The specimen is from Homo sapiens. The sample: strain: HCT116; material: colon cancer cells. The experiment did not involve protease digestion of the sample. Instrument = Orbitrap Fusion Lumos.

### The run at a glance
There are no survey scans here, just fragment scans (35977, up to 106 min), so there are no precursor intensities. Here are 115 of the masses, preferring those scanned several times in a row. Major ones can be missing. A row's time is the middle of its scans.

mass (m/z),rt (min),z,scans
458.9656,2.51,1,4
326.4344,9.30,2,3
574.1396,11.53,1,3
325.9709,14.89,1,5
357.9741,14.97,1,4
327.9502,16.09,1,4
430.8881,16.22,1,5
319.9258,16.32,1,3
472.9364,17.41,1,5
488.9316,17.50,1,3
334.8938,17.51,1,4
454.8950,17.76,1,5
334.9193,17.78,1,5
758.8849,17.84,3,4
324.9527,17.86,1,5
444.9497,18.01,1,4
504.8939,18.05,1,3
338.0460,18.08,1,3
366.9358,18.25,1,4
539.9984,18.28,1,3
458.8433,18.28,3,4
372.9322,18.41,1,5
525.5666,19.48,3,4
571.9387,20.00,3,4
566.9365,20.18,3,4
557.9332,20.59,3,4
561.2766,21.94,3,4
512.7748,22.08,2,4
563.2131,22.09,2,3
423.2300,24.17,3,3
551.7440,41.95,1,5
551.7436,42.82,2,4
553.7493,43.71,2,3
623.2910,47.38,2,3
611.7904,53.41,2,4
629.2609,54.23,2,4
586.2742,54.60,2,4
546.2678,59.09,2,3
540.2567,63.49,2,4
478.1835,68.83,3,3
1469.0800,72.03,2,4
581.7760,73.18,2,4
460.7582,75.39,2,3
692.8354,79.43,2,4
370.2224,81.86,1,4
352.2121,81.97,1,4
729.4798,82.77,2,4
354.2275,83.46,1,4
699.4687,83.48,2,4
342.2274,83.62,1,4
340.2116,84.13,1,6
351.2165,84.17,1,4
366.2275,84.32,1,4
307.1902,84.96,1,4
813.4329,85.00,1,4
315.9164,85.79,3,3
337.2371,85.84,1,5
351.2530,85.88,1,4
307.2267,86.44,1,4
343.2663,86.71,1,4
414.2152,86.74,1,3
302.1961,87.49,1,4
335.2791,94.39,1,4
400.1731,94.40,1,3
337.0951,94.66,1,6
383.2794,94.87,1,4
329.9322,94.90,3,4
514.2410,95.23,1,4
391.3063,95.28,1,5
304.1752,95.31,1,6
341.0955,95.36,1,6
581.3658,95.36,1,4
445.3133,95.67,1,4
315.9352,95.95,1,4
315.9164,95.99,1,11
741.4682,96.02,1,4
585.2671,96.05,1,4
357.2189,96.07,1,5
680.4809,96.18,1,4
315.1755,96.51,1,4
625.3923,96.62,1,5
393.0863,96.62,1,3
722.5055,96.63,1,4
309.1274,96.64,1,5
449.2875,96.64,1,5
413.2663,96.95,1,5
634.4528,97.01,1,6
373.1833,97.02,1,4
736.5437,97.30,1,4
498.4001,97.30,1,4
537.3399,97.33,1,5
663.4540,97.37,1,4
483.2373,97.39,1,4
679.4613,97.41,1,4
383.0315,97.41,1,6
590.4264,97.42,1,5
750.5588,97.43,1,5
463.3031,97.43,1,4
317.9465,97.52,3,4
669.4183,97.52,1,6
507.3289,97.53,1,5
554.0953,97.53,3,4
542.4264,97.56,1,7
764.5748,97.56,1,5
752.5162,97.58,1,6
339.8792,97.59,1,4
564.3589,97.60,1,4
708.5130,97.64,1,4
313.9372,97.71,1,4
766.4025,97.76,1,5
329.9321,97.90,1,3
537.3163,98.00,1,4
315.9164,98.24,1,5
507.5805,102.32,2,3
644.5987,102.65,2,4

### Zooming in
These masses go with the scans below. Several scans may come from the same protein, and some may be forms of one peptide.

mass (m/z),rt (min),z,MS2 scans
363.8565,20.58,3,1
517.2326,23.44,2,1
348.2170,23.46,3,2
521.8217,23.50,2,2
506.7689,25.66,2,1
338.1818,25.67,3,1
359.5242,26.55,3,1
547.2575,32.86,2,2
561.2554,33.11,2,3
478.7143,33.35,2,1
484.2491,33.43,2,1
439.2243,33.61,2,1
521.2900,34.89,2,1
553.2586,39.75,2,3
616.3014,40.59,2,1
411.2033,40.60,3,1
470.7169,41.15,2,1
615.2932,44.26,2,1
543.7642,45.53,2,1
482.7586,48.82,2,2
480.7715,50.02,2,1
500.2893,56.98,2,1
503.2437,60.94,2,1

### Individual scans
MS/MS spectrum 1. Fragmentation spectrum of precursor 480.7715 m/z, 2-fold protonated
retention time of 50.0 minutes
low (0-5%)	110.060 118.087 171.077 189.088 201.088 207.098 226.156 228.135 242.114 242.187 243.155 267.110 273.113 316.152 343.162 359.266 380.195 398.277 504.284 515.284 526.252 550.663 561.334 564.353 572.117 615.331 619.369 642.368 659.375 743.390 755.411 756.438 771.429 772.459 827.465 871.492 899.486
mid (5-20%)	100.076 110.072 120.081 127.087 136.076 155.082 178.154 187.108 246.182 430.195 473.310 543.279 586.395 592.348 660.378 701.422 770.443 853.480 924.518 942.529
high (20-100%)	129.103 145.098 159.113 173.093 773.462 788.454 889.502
Matched peaks: 118.09 y1 +V; 246.18 y2 +K; 359.27 y3 +I; 473.31 y4 +N; 586.40 y5 +L; 701.42 y6 +D; 788.45 y7 +S; 889.50 y8 +T; 173.09 b2 +AT; 100.08 y1-H2O; 770.44 y7-H2O; 771.43 y7-NH3; 871.49 y8-H2O; 155.08 b2-H2O; 242.11 b3-H2O; 145.10 a2; 171.08 TS-H2O internal; 189.09 TS internal; 228.14 LN internal; 242.19 IK internal; 316.15 SDL internal; 343.16 DLN internal; 430.20 SDLN internal
Peptide: ATSDLNIKV (very high)
From: Beta-sarcoglycan (SGCB, Q16585)

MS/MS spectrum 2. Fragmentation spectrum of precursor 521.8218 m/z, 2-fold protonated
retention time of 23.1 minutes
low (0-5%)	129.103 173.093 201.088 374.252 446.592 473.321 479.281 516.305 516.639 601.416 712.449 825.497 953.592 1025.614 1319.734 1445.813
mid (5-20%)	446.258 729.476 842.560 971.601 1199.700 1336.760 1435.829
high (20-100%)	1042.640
Matched peaks: 374.25 y3 +RKA; 473.32 y4 +V; 601.42 y5 +K; 729.48 y6 +Q; 842.56 y7 +L; 971.60 y8 +E; 201.09 b2 +AE; 825.50 b7; 953.59 b8 +K; 712.45 y6-NH3; 173.09 a2; 1042.64 prec
Peptide: AELQKVRKA (very high)
From: Eukaryotic translation initiation factor 3 subunit A (EIF3A, Q14152)

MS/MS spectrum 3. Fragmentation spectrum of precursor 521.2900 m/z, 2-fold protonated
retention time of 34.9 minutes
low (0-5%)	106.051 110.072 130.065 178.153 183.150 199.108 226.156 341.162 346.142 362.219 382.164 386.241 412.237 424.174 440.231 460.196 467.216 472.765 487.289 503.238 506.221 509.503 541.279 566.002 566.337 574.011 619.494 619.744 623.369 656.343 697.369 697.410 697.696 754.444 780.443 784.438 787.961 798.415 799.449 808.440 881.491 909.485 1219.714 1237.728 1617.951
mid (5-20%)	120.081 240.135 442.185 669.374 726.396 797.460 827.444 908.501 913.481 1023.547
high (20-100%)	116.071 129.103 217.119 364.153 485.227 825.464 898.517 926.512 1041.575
Matched peaks: 116.07 y1 +P; 217.12 y2 +T; 656.34 y6; 784.44 y7 +K; 913.48 y8 +E; 386.24 b3 +KEK; 726.40 b6 +PGW; 825.46 b7 +V; 926.51 b8 +T; 199.11 y2-H2O; 541.28 y5-H2O; 240.14 b2-H2O; 808.44 b7-NH3; 908.50 b8-H2O; 909.49 b8-NH3; 898.52 a8; 1041.58 prec; 341.16 PGW internal; 440.23 PGWV internal
Peptide: KEKPGWVTP (very high)
From: PAK4-inhibitor INKA2 (INKA2, Q9NTI7)

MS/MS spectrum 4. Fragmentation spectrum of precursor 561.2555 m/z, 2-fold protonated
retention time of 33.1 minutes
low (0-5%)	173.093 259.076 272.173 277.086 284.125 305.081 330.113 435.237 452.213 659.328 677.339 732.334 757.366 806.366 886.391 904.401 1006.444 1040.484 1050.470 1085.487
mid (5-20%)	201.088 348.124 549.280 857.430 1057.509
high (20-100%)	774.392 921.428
Matched peaks: 272.17 y2 +RP; 435.24 y3 +Y; 549.28 y4 +N; 677.34 y5 +Q; 774.39 y6 +P; 921.43 y7 +M[+15.9949]; 1050.47 y8 +E; 201.09 b2 +AE; 348.12 b3 +M[+15.9949]; 1006.44 b8; 757.37 y6-NH3; 857.43 y7-CH4SO; 904.40 y7-NH3; 284.13 b3-CH4SO; 330.11 b3-H2O; 173.09 a2; 259.08 EM[+15.9949]-H2O internal; 277.09 EM[+15.9949] internal; 659.33 PQNYR internal
Peptide: AEM[+15.9949]PQNYRP (very high)
From: E3 ubiquitin/ISG15 ligase TRIM25 (TRIM25, Q14258)

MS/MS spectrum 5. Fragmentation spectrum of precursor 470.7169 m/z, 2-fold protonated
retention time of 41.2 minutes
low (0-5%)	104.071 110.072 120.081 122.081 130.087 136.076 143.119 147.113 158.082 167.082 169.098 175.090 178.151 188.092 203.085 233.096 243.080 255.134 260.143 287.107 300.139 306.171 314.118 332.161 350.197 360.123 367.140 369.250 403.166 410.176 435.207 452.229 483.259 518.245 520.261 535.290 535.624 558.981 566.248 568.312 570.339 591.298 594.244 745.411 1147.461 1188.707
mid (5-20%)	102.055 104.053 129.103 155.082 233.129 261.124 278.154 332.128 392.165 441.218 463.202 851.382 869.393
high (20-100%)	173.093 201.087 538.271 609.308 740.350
Matched peaks: 147.11 y1 +K; 278.15 y2 +M; 441.22 y3 +Y; 538.27 y4 +P; 609.31 y5 +A; 740.35 y6 +M; 869.39 y7 +E; 201.09 b2 +AE; 332.13 b3 +M; 403.17 b4 +A; 129.10 y1-H2O; 130.09 y1-NH3; 260.14 y2-H2O; 261.12 y2-NH3; 520.26 y4-H2O; 851.38 y7-H2O; 314.12 b3-H2O; 173.09 a2; 169.10 AP internal; 175.09 MA-CO internal; 203.09 MA internal; 300.14 MAP internal; 332.16 APY internal; 392.17 PYM internal; 463.20 MAPY internal; 102.06 imm(E); 104.05 imm(M); 136.08 imm(Y)
Peptide: AEMAPYMK (very high)
From: Integrator complex subunit 1 (INTS1, Q8N201)

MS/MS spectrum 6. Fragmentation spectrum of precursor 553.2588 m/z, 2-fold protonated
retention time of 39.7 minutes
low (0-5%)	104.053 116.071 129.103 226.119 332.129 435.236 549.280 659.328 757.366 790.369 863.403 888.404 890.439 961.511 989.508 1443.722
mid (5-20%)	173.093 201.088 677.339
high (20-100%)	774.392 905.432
Relative to scan 4, this peptide measures about 15.99 Da lighter. Shared peaks include that scan's b2, y3, y4, y5 and y6. Shifted by that mass: that scan's b3 to 332.13, y7 to 905.43.
Matched peaks: 116.07 y1 +P; 435.24 y3 +YR; 549.28 y4 +N; 677.34 y5 +Q; 774.39 y6 +P; 905.43 y7 +M; 201.09 b2 +AE; 332.13 b3 +M; 757.37 y6-NH3; 888.40 y7-NH3; 173.09 a2; 226.12 PQ internal; 659.33 PQNYR internal; 104.05 imm(M)
Peptide: AEMPQNYRP (very high)
From: E3 ubiquitin/ISG15 ligase TRIM25 (TRIM25, Q14258)

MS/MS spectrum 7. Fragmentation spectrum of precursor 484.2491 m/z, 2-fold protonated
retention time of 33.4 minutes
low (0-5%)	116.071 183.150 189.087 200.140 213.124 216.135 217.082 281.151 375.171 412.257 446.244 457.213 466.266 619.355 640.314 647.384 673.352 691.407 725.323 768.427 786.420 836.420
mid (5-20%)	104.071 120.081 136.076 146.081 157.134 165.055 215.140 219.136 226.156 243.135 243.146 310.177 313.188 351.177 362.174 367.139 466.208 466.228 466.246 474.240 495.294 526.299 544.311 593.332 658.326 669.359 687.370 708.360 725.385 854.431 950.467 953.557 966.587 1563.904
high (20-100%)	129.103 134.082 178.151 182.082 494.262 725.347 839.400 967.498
Matched peaks: 182.08 y1 +Y; 310.18 y2 +K; 494.26 y4 +PS; 593.33 y5 +V; 708.36 y6 +D; 839.40 y7 +M; 375.17 b3 +KMD; 474.24 b4 +V; 658.33 b6 +PS; 786.42 b7 +K; 457.21 b4-NH3; 640.31 b6-H2O; 446.24 a4; 967.50 prec; 313.19 PSK internal; 412.26 VPSK internal; 136.08 imm(Y)
Peptide: KMDVPSKY (very high)
From: Polycomb group RING finger protein 2 (PCGF2, P35227)

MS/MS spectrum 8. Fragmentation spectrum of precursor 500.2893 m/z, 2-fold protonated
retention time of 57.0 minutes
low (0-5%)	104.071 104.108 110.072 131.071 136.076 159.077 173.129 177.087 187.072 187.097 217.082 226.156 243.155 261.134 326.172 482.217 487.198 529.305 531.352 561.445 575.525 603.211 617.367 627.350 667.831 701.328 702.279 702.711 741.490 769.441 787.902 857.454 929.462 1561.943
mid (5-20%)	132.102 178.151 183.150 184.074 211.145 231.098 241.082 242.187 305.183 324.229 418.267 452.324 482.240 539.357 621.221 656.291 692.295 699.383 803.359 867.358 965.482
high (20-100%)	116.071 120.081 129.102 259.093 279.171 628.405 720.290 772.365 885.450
Matched peaks: 177.09 y2 +SA; 305.18 y3 +K; 418.27 y4 +I; 531.35 y5 +L; 628.41 y6 +P; 741.49 y7 +I; 259.09 b2 +EE; 159.08 y2-H2O; 241.08 b2-H2O; 231.10 a2; 324.23 IPL internal; 452.32 PLIK internal; 539.36 PLIKS internal
Peptide: EEIPLIKSA (very high)
From: Eukaryotic translation initiation factor 3 subunit A (EIF3A, Q14152)

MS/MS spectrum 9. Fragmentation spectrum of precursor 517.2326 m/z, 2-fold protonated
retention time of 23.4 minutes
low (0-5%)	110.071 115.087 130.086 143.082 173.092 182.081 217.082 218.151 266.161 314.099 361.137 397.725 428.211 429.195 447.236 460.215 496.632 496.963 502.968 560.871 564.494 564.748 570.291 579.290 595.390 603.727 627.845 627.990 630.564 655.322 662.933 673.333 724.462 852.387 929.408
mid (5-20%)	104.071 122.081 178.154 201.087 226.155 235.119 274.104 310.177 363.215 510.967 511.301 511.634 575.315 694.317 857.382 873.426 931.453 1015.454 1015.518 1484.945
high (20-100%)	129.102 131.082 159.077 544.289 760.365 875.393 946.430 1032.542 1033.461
Matched peaks: 182.08 y1 +Y; 310.18 y2 +K; 447.24 y3 +H; 544.29 y4 +P; 673.33 y5 +E; 760.37 y6 +S; 875.39 y7 +D; 946.43 y8 +A; 159.08 b2 +SA; 274.10 b3 +D; 361.14 b4 +S; 852.39 b8; 655.32 y5-H2O; 857.38 y7-H2O; 429.20 y7-H2O(2+); 929.41 y8-NH3; 131.08 a2; 1033.46 prec; 217.08 SE internal; 235.12 PH internal; 266.16 HK internal; 363.22 PHK internal; 110.07 imm(H)
Peptide: SADSEPHKY (very high)
From: PR domain zinc finger protein 15 (PRDM15, P57071)

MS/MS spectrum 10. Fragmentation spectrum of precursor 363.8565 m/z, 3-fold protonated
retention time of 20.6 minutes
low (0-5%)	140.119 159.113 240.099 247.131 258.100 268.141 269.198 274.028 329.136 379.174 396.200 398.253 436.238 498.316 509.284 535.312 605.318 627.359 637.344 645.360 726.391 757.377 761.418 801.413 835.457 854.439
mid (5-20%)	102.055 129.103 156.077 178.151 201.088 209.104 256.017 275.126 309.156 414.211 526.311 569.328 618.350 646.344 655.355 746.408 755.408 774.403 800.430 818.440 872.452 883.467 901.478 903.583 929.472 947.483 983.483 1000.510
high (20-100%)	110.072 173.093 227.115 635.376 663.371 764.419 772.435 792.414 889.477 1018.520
Matched peaks: 227.12 y2 +HA; 605.32 y5 +LQH; 761.42 y6 +R; 889.48 y7 +Q; 1018.52 y8 +E; 201.09 b2 +AE; 726.39 b6; 1000.51 b8 +HH; 209.10 y2-H2O; 872.45 y7-NH3; 983.48 b8-NH3; 173.09 a2; 396.20 EQR-H2O internal; 398.25 QRL internal; 414.21 EQR internal; 526.31 QRLQ internal; 535.31 RLQH internal; 102.06 imm(E); 110.07 imm(H)
Peptide: AEQRLQHHA (very high)
From: Triple functional domain protein (TRIO, O75962)

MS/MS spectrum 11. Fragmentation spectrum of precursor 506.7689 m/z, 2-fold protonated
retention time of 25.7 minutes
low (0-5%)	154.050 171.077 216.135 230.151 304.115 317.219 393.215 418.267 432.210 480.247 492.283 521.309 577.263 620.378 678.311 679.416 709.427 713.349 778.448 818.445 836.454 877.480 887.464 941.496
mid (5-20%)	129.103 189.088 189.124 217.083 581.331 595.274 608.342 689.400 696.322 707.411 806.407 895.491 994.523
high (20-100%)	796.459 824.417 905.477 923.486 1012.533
Matched peaks: 189.12 y2 +VA; 317.22 y3 +K; 418.27 y4 +T; 581.33 y5 +Y; 709.43 y6 +K; 796.46 y7 +S; 217.08 b2 +SE; 304.12 b3 +S; 432.21 b4 +K; 595.27 b5 +Y; 696.32 b6 +T; 824.42 b7 +K; 923.49 b8 +V; 778.45 y7-H2O; 577.26 b5-H2O; 678.31 b6-H2O; 806.41 b7-H2O; 905.48 b8-H2O; 189.09 a2; 895.49 a8; 1012.53 prec; 216.14 SK internal; 230.15 TK internal; 393.22 KYT internal; 480.25 SKYT internal; 492.28 YTKV internal; 521.31 KYTK internal
Peptide: SESKYTKVA (very high)
From: Transmembrane protein 131 (TMEM131, Q92545)

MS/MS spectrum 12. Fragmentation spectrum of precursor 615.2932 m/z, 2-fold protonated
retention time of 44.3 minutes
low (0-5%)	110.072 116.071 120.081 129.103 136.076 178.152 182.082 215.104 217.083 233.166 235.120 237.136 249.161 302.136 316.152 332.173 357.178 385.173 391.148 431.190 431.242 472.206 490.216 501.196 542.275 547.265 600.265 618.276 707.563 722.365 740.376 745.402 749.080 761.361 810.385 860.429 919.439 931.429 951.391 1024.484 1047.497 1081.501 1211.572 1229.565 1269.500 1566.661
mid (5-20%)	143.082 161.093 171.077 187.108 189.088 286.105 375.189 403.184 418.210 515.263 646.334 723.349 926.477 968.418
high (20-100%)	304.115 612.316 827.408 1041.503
Matched peaks: 182.08 y1 +Y; 418.21 y3 +HV; 515.26 y4 +P; 612.32 y5 +P; 740.38 y6 +Q; 827.41 y7 +S; 926.48 y8 +V; 1041.50 y9 +D; 189.09 b2 +ST; 304.12 b3 +D; 403.18 b4 +V; 490.22 b5 +S; 618.28 b6 +Q; 723.35 y6-NH3; 810.39 y7-NH3; 1024.48 y9-NH3; 171.08 b2-H2O; 286.11 b3-H2O; 385.17 b4-H2O; 472.21 b5-H2O; 600.27 b6-H2O; 931.43 b9-H2O; 161.09 a2; 375.19 a4; 187.11 VS internal; 215.10 DV internal; 217.08 TD internal; 235.12 PH internal; 237.14 HV internal; 302.14 DVS internal; 316.15 TDV internal; 332.17 PPH internal; 431.24 PPHV internal; 110.07 imm(H); 136.08 imm(Y)
Peptide: STDVSQPPHVY (very high)
From: Importin-11 (IPO11, Q9UI26)

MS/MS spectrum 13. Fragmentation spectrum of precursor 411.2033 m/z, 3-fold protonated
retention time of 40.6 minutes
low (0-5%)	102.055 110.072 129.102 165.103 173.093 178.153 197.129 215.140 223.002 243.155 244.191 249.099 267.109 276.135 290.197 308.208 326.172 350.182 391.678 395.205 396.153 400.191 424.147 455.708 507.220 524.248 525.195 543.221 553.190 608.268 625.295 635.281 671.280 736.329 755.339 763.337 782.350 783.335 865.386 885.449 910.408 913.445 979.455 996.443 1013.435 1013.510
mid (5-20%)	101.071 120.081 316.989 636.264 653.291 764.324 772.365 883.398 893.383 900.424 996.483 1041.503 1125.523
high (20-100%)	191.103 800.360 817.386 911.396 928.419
Matched peaks: 191.10 y2 +TA; 395.21 b3 +KEH; 524.25 b4 +E; 653.29 b5 +E; 800.36 b6 +F; 928.42 b7 +Q; 1041.50 b8 +I; 173.09 y2-H2O; 507.22 b4-NH3; 635.28 b5-H2O; 636.26 b5-NH3; 782.35 b6-H2O; 783.34 b6-NH3; 391.68 b6-H2O(2+); 910.41 b7-H2O; 911.40 b7-NH3; 455.71 b7-H2O(2+); 1125.52 b9-NH3; 625.30 a5; 772.37 a6; 900.42 a7; 1013.51 a8; 197.13 IT-H2O internal; 215.14 IT internal; 249.10 EH-H2O internal; 267.11 EH internal; 276.14 FQ internal; 396.15 EHE internal; 525.20 EHEE internal; 543.22 HEEF internal; 101.07 imm(Q); 102.06 imm(E); 110.07 imm(H); 120.08 imm(F)
Peptide: KEHEEFQITA (very high)
From: Triple functional domain protein (TRIO, O75962)

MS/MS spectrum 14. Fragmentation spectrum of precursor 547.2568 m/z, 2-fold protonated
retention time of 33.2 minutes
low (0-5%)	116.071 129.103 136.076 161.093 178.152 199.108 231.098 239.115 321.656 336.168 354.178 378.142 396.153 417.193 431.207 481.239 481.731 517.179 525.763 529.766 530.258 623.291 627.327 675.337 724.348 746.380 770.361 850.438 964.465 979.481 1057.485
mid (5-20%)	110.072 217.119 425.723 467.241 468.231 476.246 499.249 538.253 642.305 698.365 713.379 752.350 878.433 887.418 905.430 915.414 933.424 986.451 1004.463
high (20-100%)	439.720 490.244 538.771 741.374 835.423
Matched peaks: 161.09 y2 +AA; 627.33 y5 +RFY; 698.37 y6 +A; 835.42 y7 +H; 964.47 y8 +E; 396.15 b3 +EEH; 623.29 b5 +AR; 770.36 b6 +F; 933.42 b7 +Y; 1004.46 b8 +A; 378.14 b3-H2O; 752.35 b6-H2O; 915.41 b7-H2O; 986.45 b8-H2O; 231.10 a2; 905.43 a7; 538.25 prec-H2O(2+); 467.24 RFY internal; 110.07 imm(H); 136.08 imm(Y)
Peptide: EEHARFYAA (very high)
From: Protein kinase C zeta type (PRKCZ, Q05513)

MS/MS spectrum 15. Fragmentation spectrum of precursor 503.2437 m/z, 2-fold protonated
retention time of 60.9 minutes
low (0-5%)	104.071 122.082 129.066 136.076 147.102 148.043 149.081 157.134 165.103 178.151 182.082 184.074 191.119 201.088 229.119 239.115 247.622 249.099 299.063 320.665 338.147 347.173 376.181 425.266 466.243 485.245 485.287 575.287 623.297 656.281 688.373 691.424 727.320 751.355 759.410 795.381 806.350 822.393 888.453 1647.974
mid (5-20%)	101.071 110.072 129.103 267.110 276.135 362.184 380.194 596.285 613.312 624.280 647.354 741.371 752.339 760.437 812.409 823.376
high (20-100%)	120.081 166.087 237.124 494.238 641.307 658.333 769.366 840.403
Matched peaks: 166.09 y1 +F; 237.12 y2 +A; 267.11 b2 +HE; 380.19 b3 +I; 494.24 b4 +N; 247.62 b4(2+); 641.31 b5 +F; 769.37 b6 +Q; 840.40 b7 +A; 347.17 y3-H2O; 249.10 b2-H2O; 362.18 b3-H2O; 623.30 b5-H2O; 624.28 b5-NH3; 751.36 b6-H2O; 752.34 b6-NH3; 376.18 b6-H2O(2+); 822.39 b7-H2O; 823.38 b7-NH3; 239.12 a2; 466.24 a4; 613.31 a5; 741.37 a6; 812.41 a7; 276.14 FQ internal; 101.07 imm(Q); 110.07 imm(H); 120.08 imm(F)
Peptide: HEINFQAF (very high)
From: Integrator complex subunit 1 (INTS1, Q8N201)

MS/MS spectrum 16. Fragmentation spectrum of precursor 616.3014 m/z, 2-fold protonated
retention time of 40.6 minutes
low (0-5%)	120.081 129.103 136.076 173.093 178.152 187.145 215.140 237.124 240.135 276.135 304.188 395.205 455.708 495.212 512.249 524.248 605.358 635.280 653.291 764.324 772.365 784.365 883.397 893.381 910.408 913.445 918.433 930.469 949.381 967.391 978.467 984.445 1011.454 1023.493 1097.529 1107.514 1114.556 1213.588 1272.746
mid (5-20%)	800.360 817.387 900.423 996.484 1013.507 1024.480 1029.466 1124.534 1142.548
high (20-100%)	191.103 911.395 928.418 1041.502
The same neutral mass as scan 13, at another charge and at about the same time. Recurring here: scan 13's b3, b4, b5, b6, b7, b8 and y2.
Matched peaks: 191.10 y2 +TA; 304.19 y3 +I; 395.21 b3 +KEH; 524.25 b4 +E; 653.29 b5 +E; 800.36 b6 +F; 928.42 b7 +Q; 1041.50 b8 +I; 1142.55 b9 +T; 173.09 y2-H2O; 240.14 b2-H2O; 635.28 b5-H2O; 910.41 b7-H2O; 911.40 b7-NH3; 455.71 b7-H2O(2+); 1023.49 b8-H2O; 1024.48 b8-NH3; 512.25 b8-H2O(2+); 1124.53 b9-H2O; 772.37 a6; 900.42 a7; 1013.51 a8; 1114.56 a9; 187.15 IT-CO internal; 215.14 IT internal; 276.14 FQ internal; 120.08 imm(F)
Peptide: KEHEEFQITA (very high)
From: Triple functional domain protein (TRIO, O75962)

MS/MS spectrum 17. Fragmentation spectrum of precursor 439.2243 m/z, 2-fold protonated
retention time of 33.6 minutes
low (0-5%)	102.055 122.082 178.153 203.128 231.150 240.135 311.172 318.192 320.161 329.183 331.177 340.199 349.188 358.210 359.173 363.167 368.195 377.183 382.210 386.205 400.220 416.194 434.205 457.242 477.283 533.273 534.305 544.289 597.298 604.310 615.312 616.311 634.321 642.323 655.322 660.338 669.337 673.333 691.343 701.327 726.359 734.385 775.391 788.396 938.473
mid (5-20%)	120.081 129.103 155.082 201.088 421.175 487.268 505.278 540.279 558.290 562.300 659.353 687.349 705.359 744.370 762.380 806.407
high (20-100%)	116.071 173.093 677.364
Matched peaks: 116.07 y1 +P; 173.09 y2 +G; 320.16 y3 +F; 677.36 y7; 806.41 y8 +E; 201.09 b2 +AE; 329.18 b3 +K; 400.22 b4 +A; 457.24 b5 +G; 558.29 b6 +T; 705.36 b7 +F; 762.38 b8 +G; 155.08 y2-H2O; 659.35 y7-H2O; 660.34 y7-NH3; 788.40 y8-H2O; 311.17 b3-H2O; 382.21 b4-H2O; 540.28 b6-H2O; 687.35 b7-H2O; 744.37 b8-H2O; 734.39 a8; 358.21 KAGT internal; 363.17 GTFG internal; 377.18 AGTF internal; 386.21 EKAG internal; 102.06 imm(E); 120.08 imm(F)
Peptide: AEKAGTFGP (very high)
From: Trafficking protein particle complex subunit 4 (TRAPPC4, Q9Y296)

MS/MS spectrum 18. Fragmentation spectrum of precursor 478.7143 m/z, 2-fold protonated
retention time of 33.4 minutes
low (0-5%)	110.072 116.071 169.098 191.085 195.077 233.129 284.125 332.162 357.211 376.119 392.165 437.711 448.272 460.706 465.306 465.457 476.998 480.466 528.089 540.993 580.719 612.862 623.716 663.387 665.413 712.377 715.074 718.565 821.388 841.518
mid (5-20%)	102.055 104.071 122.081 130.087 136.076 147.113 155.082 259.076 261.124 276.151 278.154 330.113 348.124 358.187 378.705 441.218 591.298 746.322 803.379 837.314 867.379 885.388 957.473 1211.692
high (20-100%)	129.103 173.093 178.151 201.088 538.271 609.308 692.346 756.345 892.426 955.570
Against scan 5, the neutral mass is about 15.99 Da heavier. Recurring here: that scan's b2, y1, y2, y3, y4 and y5. Moved by the same mass: scan 5's b3 to 348.12, y6 to 756.35, y7 to 885.39.
Matched peaks: 147.11 y1 +K; 278.15 y2 +M; 441.22 y3 +Y; 538.27 y4 +P; 609.31 y5 +A; 756.35 y6 +M[+15.9949]; 885.39 y7 +E; 201.09 b2 +AE; 348.12 b3 +M[+15.9949]; 129.10 y1-H2O; 130.09 y1-NH3; 261.12 y2-NH3; 692.35 y6-CH4SO; 821.39 y7-CH4SO; 867.38 y7-H2O; 284.13 b3-CH4SO; 330.11 b3-H2O; 746.32 b7-CH4SO; 173.09 a2; 169.10 AP internal; 332.16 APY internal; 392.17 PYM internal; 102.06 imm(E); 136.08 imm(Y)
Peptide: AEM[+15.9949]APYMK (very high)
From: Integrator complex subunit 1 (INTS1, Q8N201)

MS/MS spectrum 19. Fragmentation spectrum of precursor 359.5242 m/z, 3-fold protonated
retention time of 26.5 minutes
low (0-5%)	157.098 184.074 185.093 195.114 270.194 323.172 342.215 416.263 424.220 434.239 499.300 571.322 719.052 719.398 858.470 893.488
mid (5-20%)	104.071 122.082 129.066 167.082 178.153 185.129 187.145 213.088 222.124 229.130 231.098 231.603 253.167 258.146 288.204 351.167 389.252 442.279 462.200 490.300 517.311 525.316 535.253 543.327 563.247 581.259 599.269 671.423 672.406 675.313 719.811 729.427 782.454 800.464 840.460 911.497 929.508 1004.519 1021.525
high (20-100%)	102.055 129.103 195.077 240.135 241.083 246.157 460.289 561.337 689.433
Matched peaks: 246.16 y2 +RA; 460.29 y4 +TL; 561.34 y5 +T; 689.43 y6 +K; 229.13 y2-NH3; 342.22 y3-NH3; 442.28 y4-H2O; 543.33 y5-H2O; 671.42 y6-H2O; 672.41 y6-NH3; 800.46 y7-H2O; 929.51 y8-H2O; 241.08 b2-H2O; 599.27 b5-H2O; 102.06 a1; 231.10 a2; 240.14 EK-H2O internal; 258.15 EK internal; 270.19 LR internal
Peptide: EEEKTTLRA (very high)
From: Importin-11 (IPO11, Q9UI26)

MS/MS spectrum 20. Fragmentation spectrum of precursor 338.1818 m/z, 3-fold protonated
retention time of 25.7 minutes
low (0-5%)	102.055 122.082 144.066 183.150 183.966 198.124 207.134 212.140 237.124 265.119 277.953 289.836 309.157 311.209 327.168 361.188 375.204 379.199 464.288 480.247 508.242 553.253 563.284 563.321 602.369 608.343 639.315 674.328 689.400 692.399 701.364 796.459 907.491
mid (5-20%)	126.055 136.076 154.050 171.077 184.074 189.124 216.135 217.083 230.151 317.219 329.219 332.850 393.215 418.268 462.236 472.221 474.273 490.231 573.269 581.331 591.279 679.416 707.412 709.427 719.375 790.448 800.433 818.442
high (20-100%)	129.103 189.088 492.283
The same neutral mass as scan 11, at another charge and at about the same time. Shared peaks include that scan's b2, y2, y3, y4, y5, y6 and y7.
Matched peaks: 189.12 y2 +VA; 317.22 y3 +K; 418.27 y4 +T; 581.33 y5 +Y; 709.43 y6 +K; 796.46 y7 +S; 217.08 b2 +SE; 563.32 y5-H2O; 692.40 y6-NH3; 907.49 y8-H2O; 189.09 a2; 311.21 TKV-H2O internal; 329.22 TKV internal; 361.19 SKY-H2O internal; 375.20 KYT-H2O internal; 379.20 SKY internal; 393.22 KYT internal; 480.25 SKYT internal; 492.28 YTKV internal; 508.24 ESKY internal; 102.06 imm(E); 136.08 imm(Y)
Peptide: SESKYTKVA (very high)
From: Transmembrane protein 131 (TMEM131, Q92545)

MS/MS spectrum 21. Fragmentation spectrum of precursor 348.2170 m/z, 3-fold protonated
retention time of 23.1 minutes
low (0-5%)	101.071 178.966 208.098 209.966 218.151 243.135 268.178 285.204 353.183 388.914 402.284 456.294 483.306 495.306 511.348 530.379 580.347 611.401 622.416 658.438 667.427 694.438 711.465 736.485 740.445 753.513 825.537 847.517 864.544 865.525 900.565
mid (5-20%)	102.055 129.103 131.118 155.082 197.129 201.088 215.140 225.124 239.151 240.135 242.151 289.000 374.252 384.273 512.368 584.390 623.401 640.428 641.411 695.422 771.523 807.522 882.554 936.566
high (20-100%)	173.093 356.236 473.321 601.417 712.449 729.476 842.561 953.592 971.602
Same neutral mass as scan 2, in a different charge state and at about the same time. Shared peaks include scan 2's b2, b8, y3, y4, y5, y6, y7 and y8.
Matched peaks: 218.15 y2 +KA; 374.25 y3 +R; 473.32 y4 +V; 601.42 y5 +K; 729.48 y6 +Q; 842.56 y7 +L; 971.60 y8 +E; 201.09 b2 +AE; 953.59 b8; 456.29 y4-NH3; 584.39 y5-NH3; 712.45 y6-NH3; 825.54 y7-NH3; 936.57 b8-NH3; 173.09 a2; 215.14 EL-CO internal; 225.12 EL-H2O internal; 242.15 LQ internal; 243.14 EL internal; 285.20 RK internal; 384.27 KVR internal; 512.37 KVRK internal; 101.07 imm(Q); 102.06 imm(E)
Peptide: AELQKVRKA (very high)
From: Eukaryotic translation initiation factor 3 subunit A (EIF3A, Q14152)

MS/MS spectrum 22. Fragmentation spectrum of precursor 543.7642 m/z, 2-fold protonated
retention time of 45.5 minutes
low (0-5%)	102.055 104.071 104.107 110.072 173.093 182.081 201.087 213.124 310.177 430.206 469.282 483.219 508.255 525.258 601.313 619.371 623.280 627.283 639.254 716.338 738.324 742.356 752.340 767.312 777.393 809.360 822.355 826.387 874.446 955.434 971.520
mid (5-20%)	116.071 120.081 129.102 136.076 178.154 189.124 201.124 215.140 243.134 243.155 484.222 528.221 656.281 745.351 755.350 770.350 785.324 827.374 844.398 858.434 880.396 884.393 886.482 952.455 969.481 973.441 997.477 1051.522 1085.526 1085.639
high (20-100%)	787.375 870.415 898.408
Matched peaks: 189.12 y2 +VA; 601.31 y5 +HFQ; 716.34 y6 +D; 844.40 y7 +Q; 973.44 y8 +E; 243.13 b2 +LE; 623.28 b5 +QDH; 770.35 b6 +F; 898.41 b7 +Q; 997.48 b8 +V; 826.39 y7-H2O; 827.37 y7-NH3; 955.43 y8-H2O; 752.34 b6-H2O; 880.40 b7-H2O; 215.14 a2; 742.36 a6; 870.42 a7; 969.48 a8; 528.22 QDHF internal; 102.06 imm(E); 110.07 imm(H); 120.08 imm(F)
Peptide: LEQDHFQVA (very high)
From: Centrosomal protein of 295 kDa (CEP295, Q9C0D2)

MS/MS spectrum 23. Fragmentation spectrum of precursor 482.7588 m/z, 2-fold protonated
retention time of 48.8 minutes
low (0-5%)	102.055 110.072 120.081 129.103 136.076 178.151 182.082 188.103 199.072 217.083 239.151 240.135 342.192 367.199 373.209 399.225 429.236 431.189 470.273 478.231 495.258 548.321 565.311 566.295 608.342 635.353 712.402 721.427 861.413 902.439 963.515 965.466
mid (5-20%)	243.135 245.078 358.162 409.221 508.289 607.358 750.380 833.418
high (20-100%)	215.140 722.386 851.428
Matched peaks: 182.08 y1 +Y; 409.22 y3 +RA; 508.29 y4 +V; 607.36 y5 +V; 722.39 y6 +D; 851.43 y7 +E; 243.14 b2 +LE; 358.16 b3 +D; 712.40 b6 +VVR; 833.42 y7-H2O; 215.14 a2; 217.08 ED-CO internal; 245.08 ED internal; 470.27 DVVR internal; 102.06 imm(E); 136.08 imm(Y)
Peptide: LEDVVRAY (very high)
From: Eukaryotic translation initiation factor 3 subunit A (EIF3A, Q14152)

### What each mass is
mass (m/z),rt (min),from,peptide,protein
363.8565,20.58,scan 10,AEQRLQHHA,TRIO
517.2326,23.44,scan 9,SADSEPHKY,PRDM15
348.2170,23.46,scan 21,AELQKVRKA,EIF3A
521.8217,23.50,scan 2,AELQKVRKA,EIF3A
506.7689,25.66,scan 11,SESKYTKVA,TMEM131
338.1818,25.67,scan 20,SESKYTKVA,TMEM131
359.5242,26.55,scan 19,EEEKTTLRA,IPO11
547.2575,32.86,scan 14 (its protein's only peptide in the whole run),EEHARFYAA,PRKCZ (rests on one peptide)
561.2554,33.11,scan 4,AEM[+15.9949]PQNYRP,TRIM25
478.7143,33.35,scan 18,AEM[+15.9949]APYMK,INTS1
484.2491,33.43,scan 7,KMDVPSKY,PCGF2
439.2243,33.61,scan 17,AEKAGTFGP,TRAPPC4
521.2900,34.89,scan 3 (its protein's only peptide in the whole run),KEKPGWVTP,INKA2 (rests on one peptide)
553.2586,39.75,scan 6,AEMPQNYRP,TRIM25
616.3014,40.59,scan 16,KEHEEFQITA,TRIO
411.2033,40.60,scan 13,KEHEEFQITA,TRIO
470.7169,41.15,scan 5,AEMAPYMK,INTS1
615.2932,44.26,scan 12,STDVSQPPHVY,IPO11
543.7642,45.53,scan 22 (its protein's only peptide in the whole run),LEQDHFQVA,CEP295 (rests on one peptide)
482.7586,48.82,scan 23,LEDVVRAY,EIF3A
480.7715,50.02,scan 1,ATSDLNIKV,SGCB
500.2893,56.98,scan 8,EEIPLIKSA,EIF3A
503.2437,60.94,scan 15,HEINFQAF,INTS1

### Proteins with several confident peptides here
- Scans 2, 8, 21 and 23: 3 peptides of Eukaryotic translation initiation factor 3 subunit A (EIF3A, Q14152). These scans cover residues 86-93, 599-607 and 705-713 of its 1382 residues.
- Scans 5, 15 and 18: 2 peptides of Integrator complex subunit 1 (INTS1, Q8N201). These scans cover residues 508-515 and 2045-2052 of its 2190 residues.
- Scans 10, 13 and 16: 2 peptides of Triple functional domain protein (TRIO, O75962). These scans cover residues 824-832 and 1180-1189 of its 3097 residues.
- Scans 12 and 19: 2 peptides of Importin-11 (IPO11, Q9UI26). These scans cover residues 84-92 and 652-662 of its 975 residues.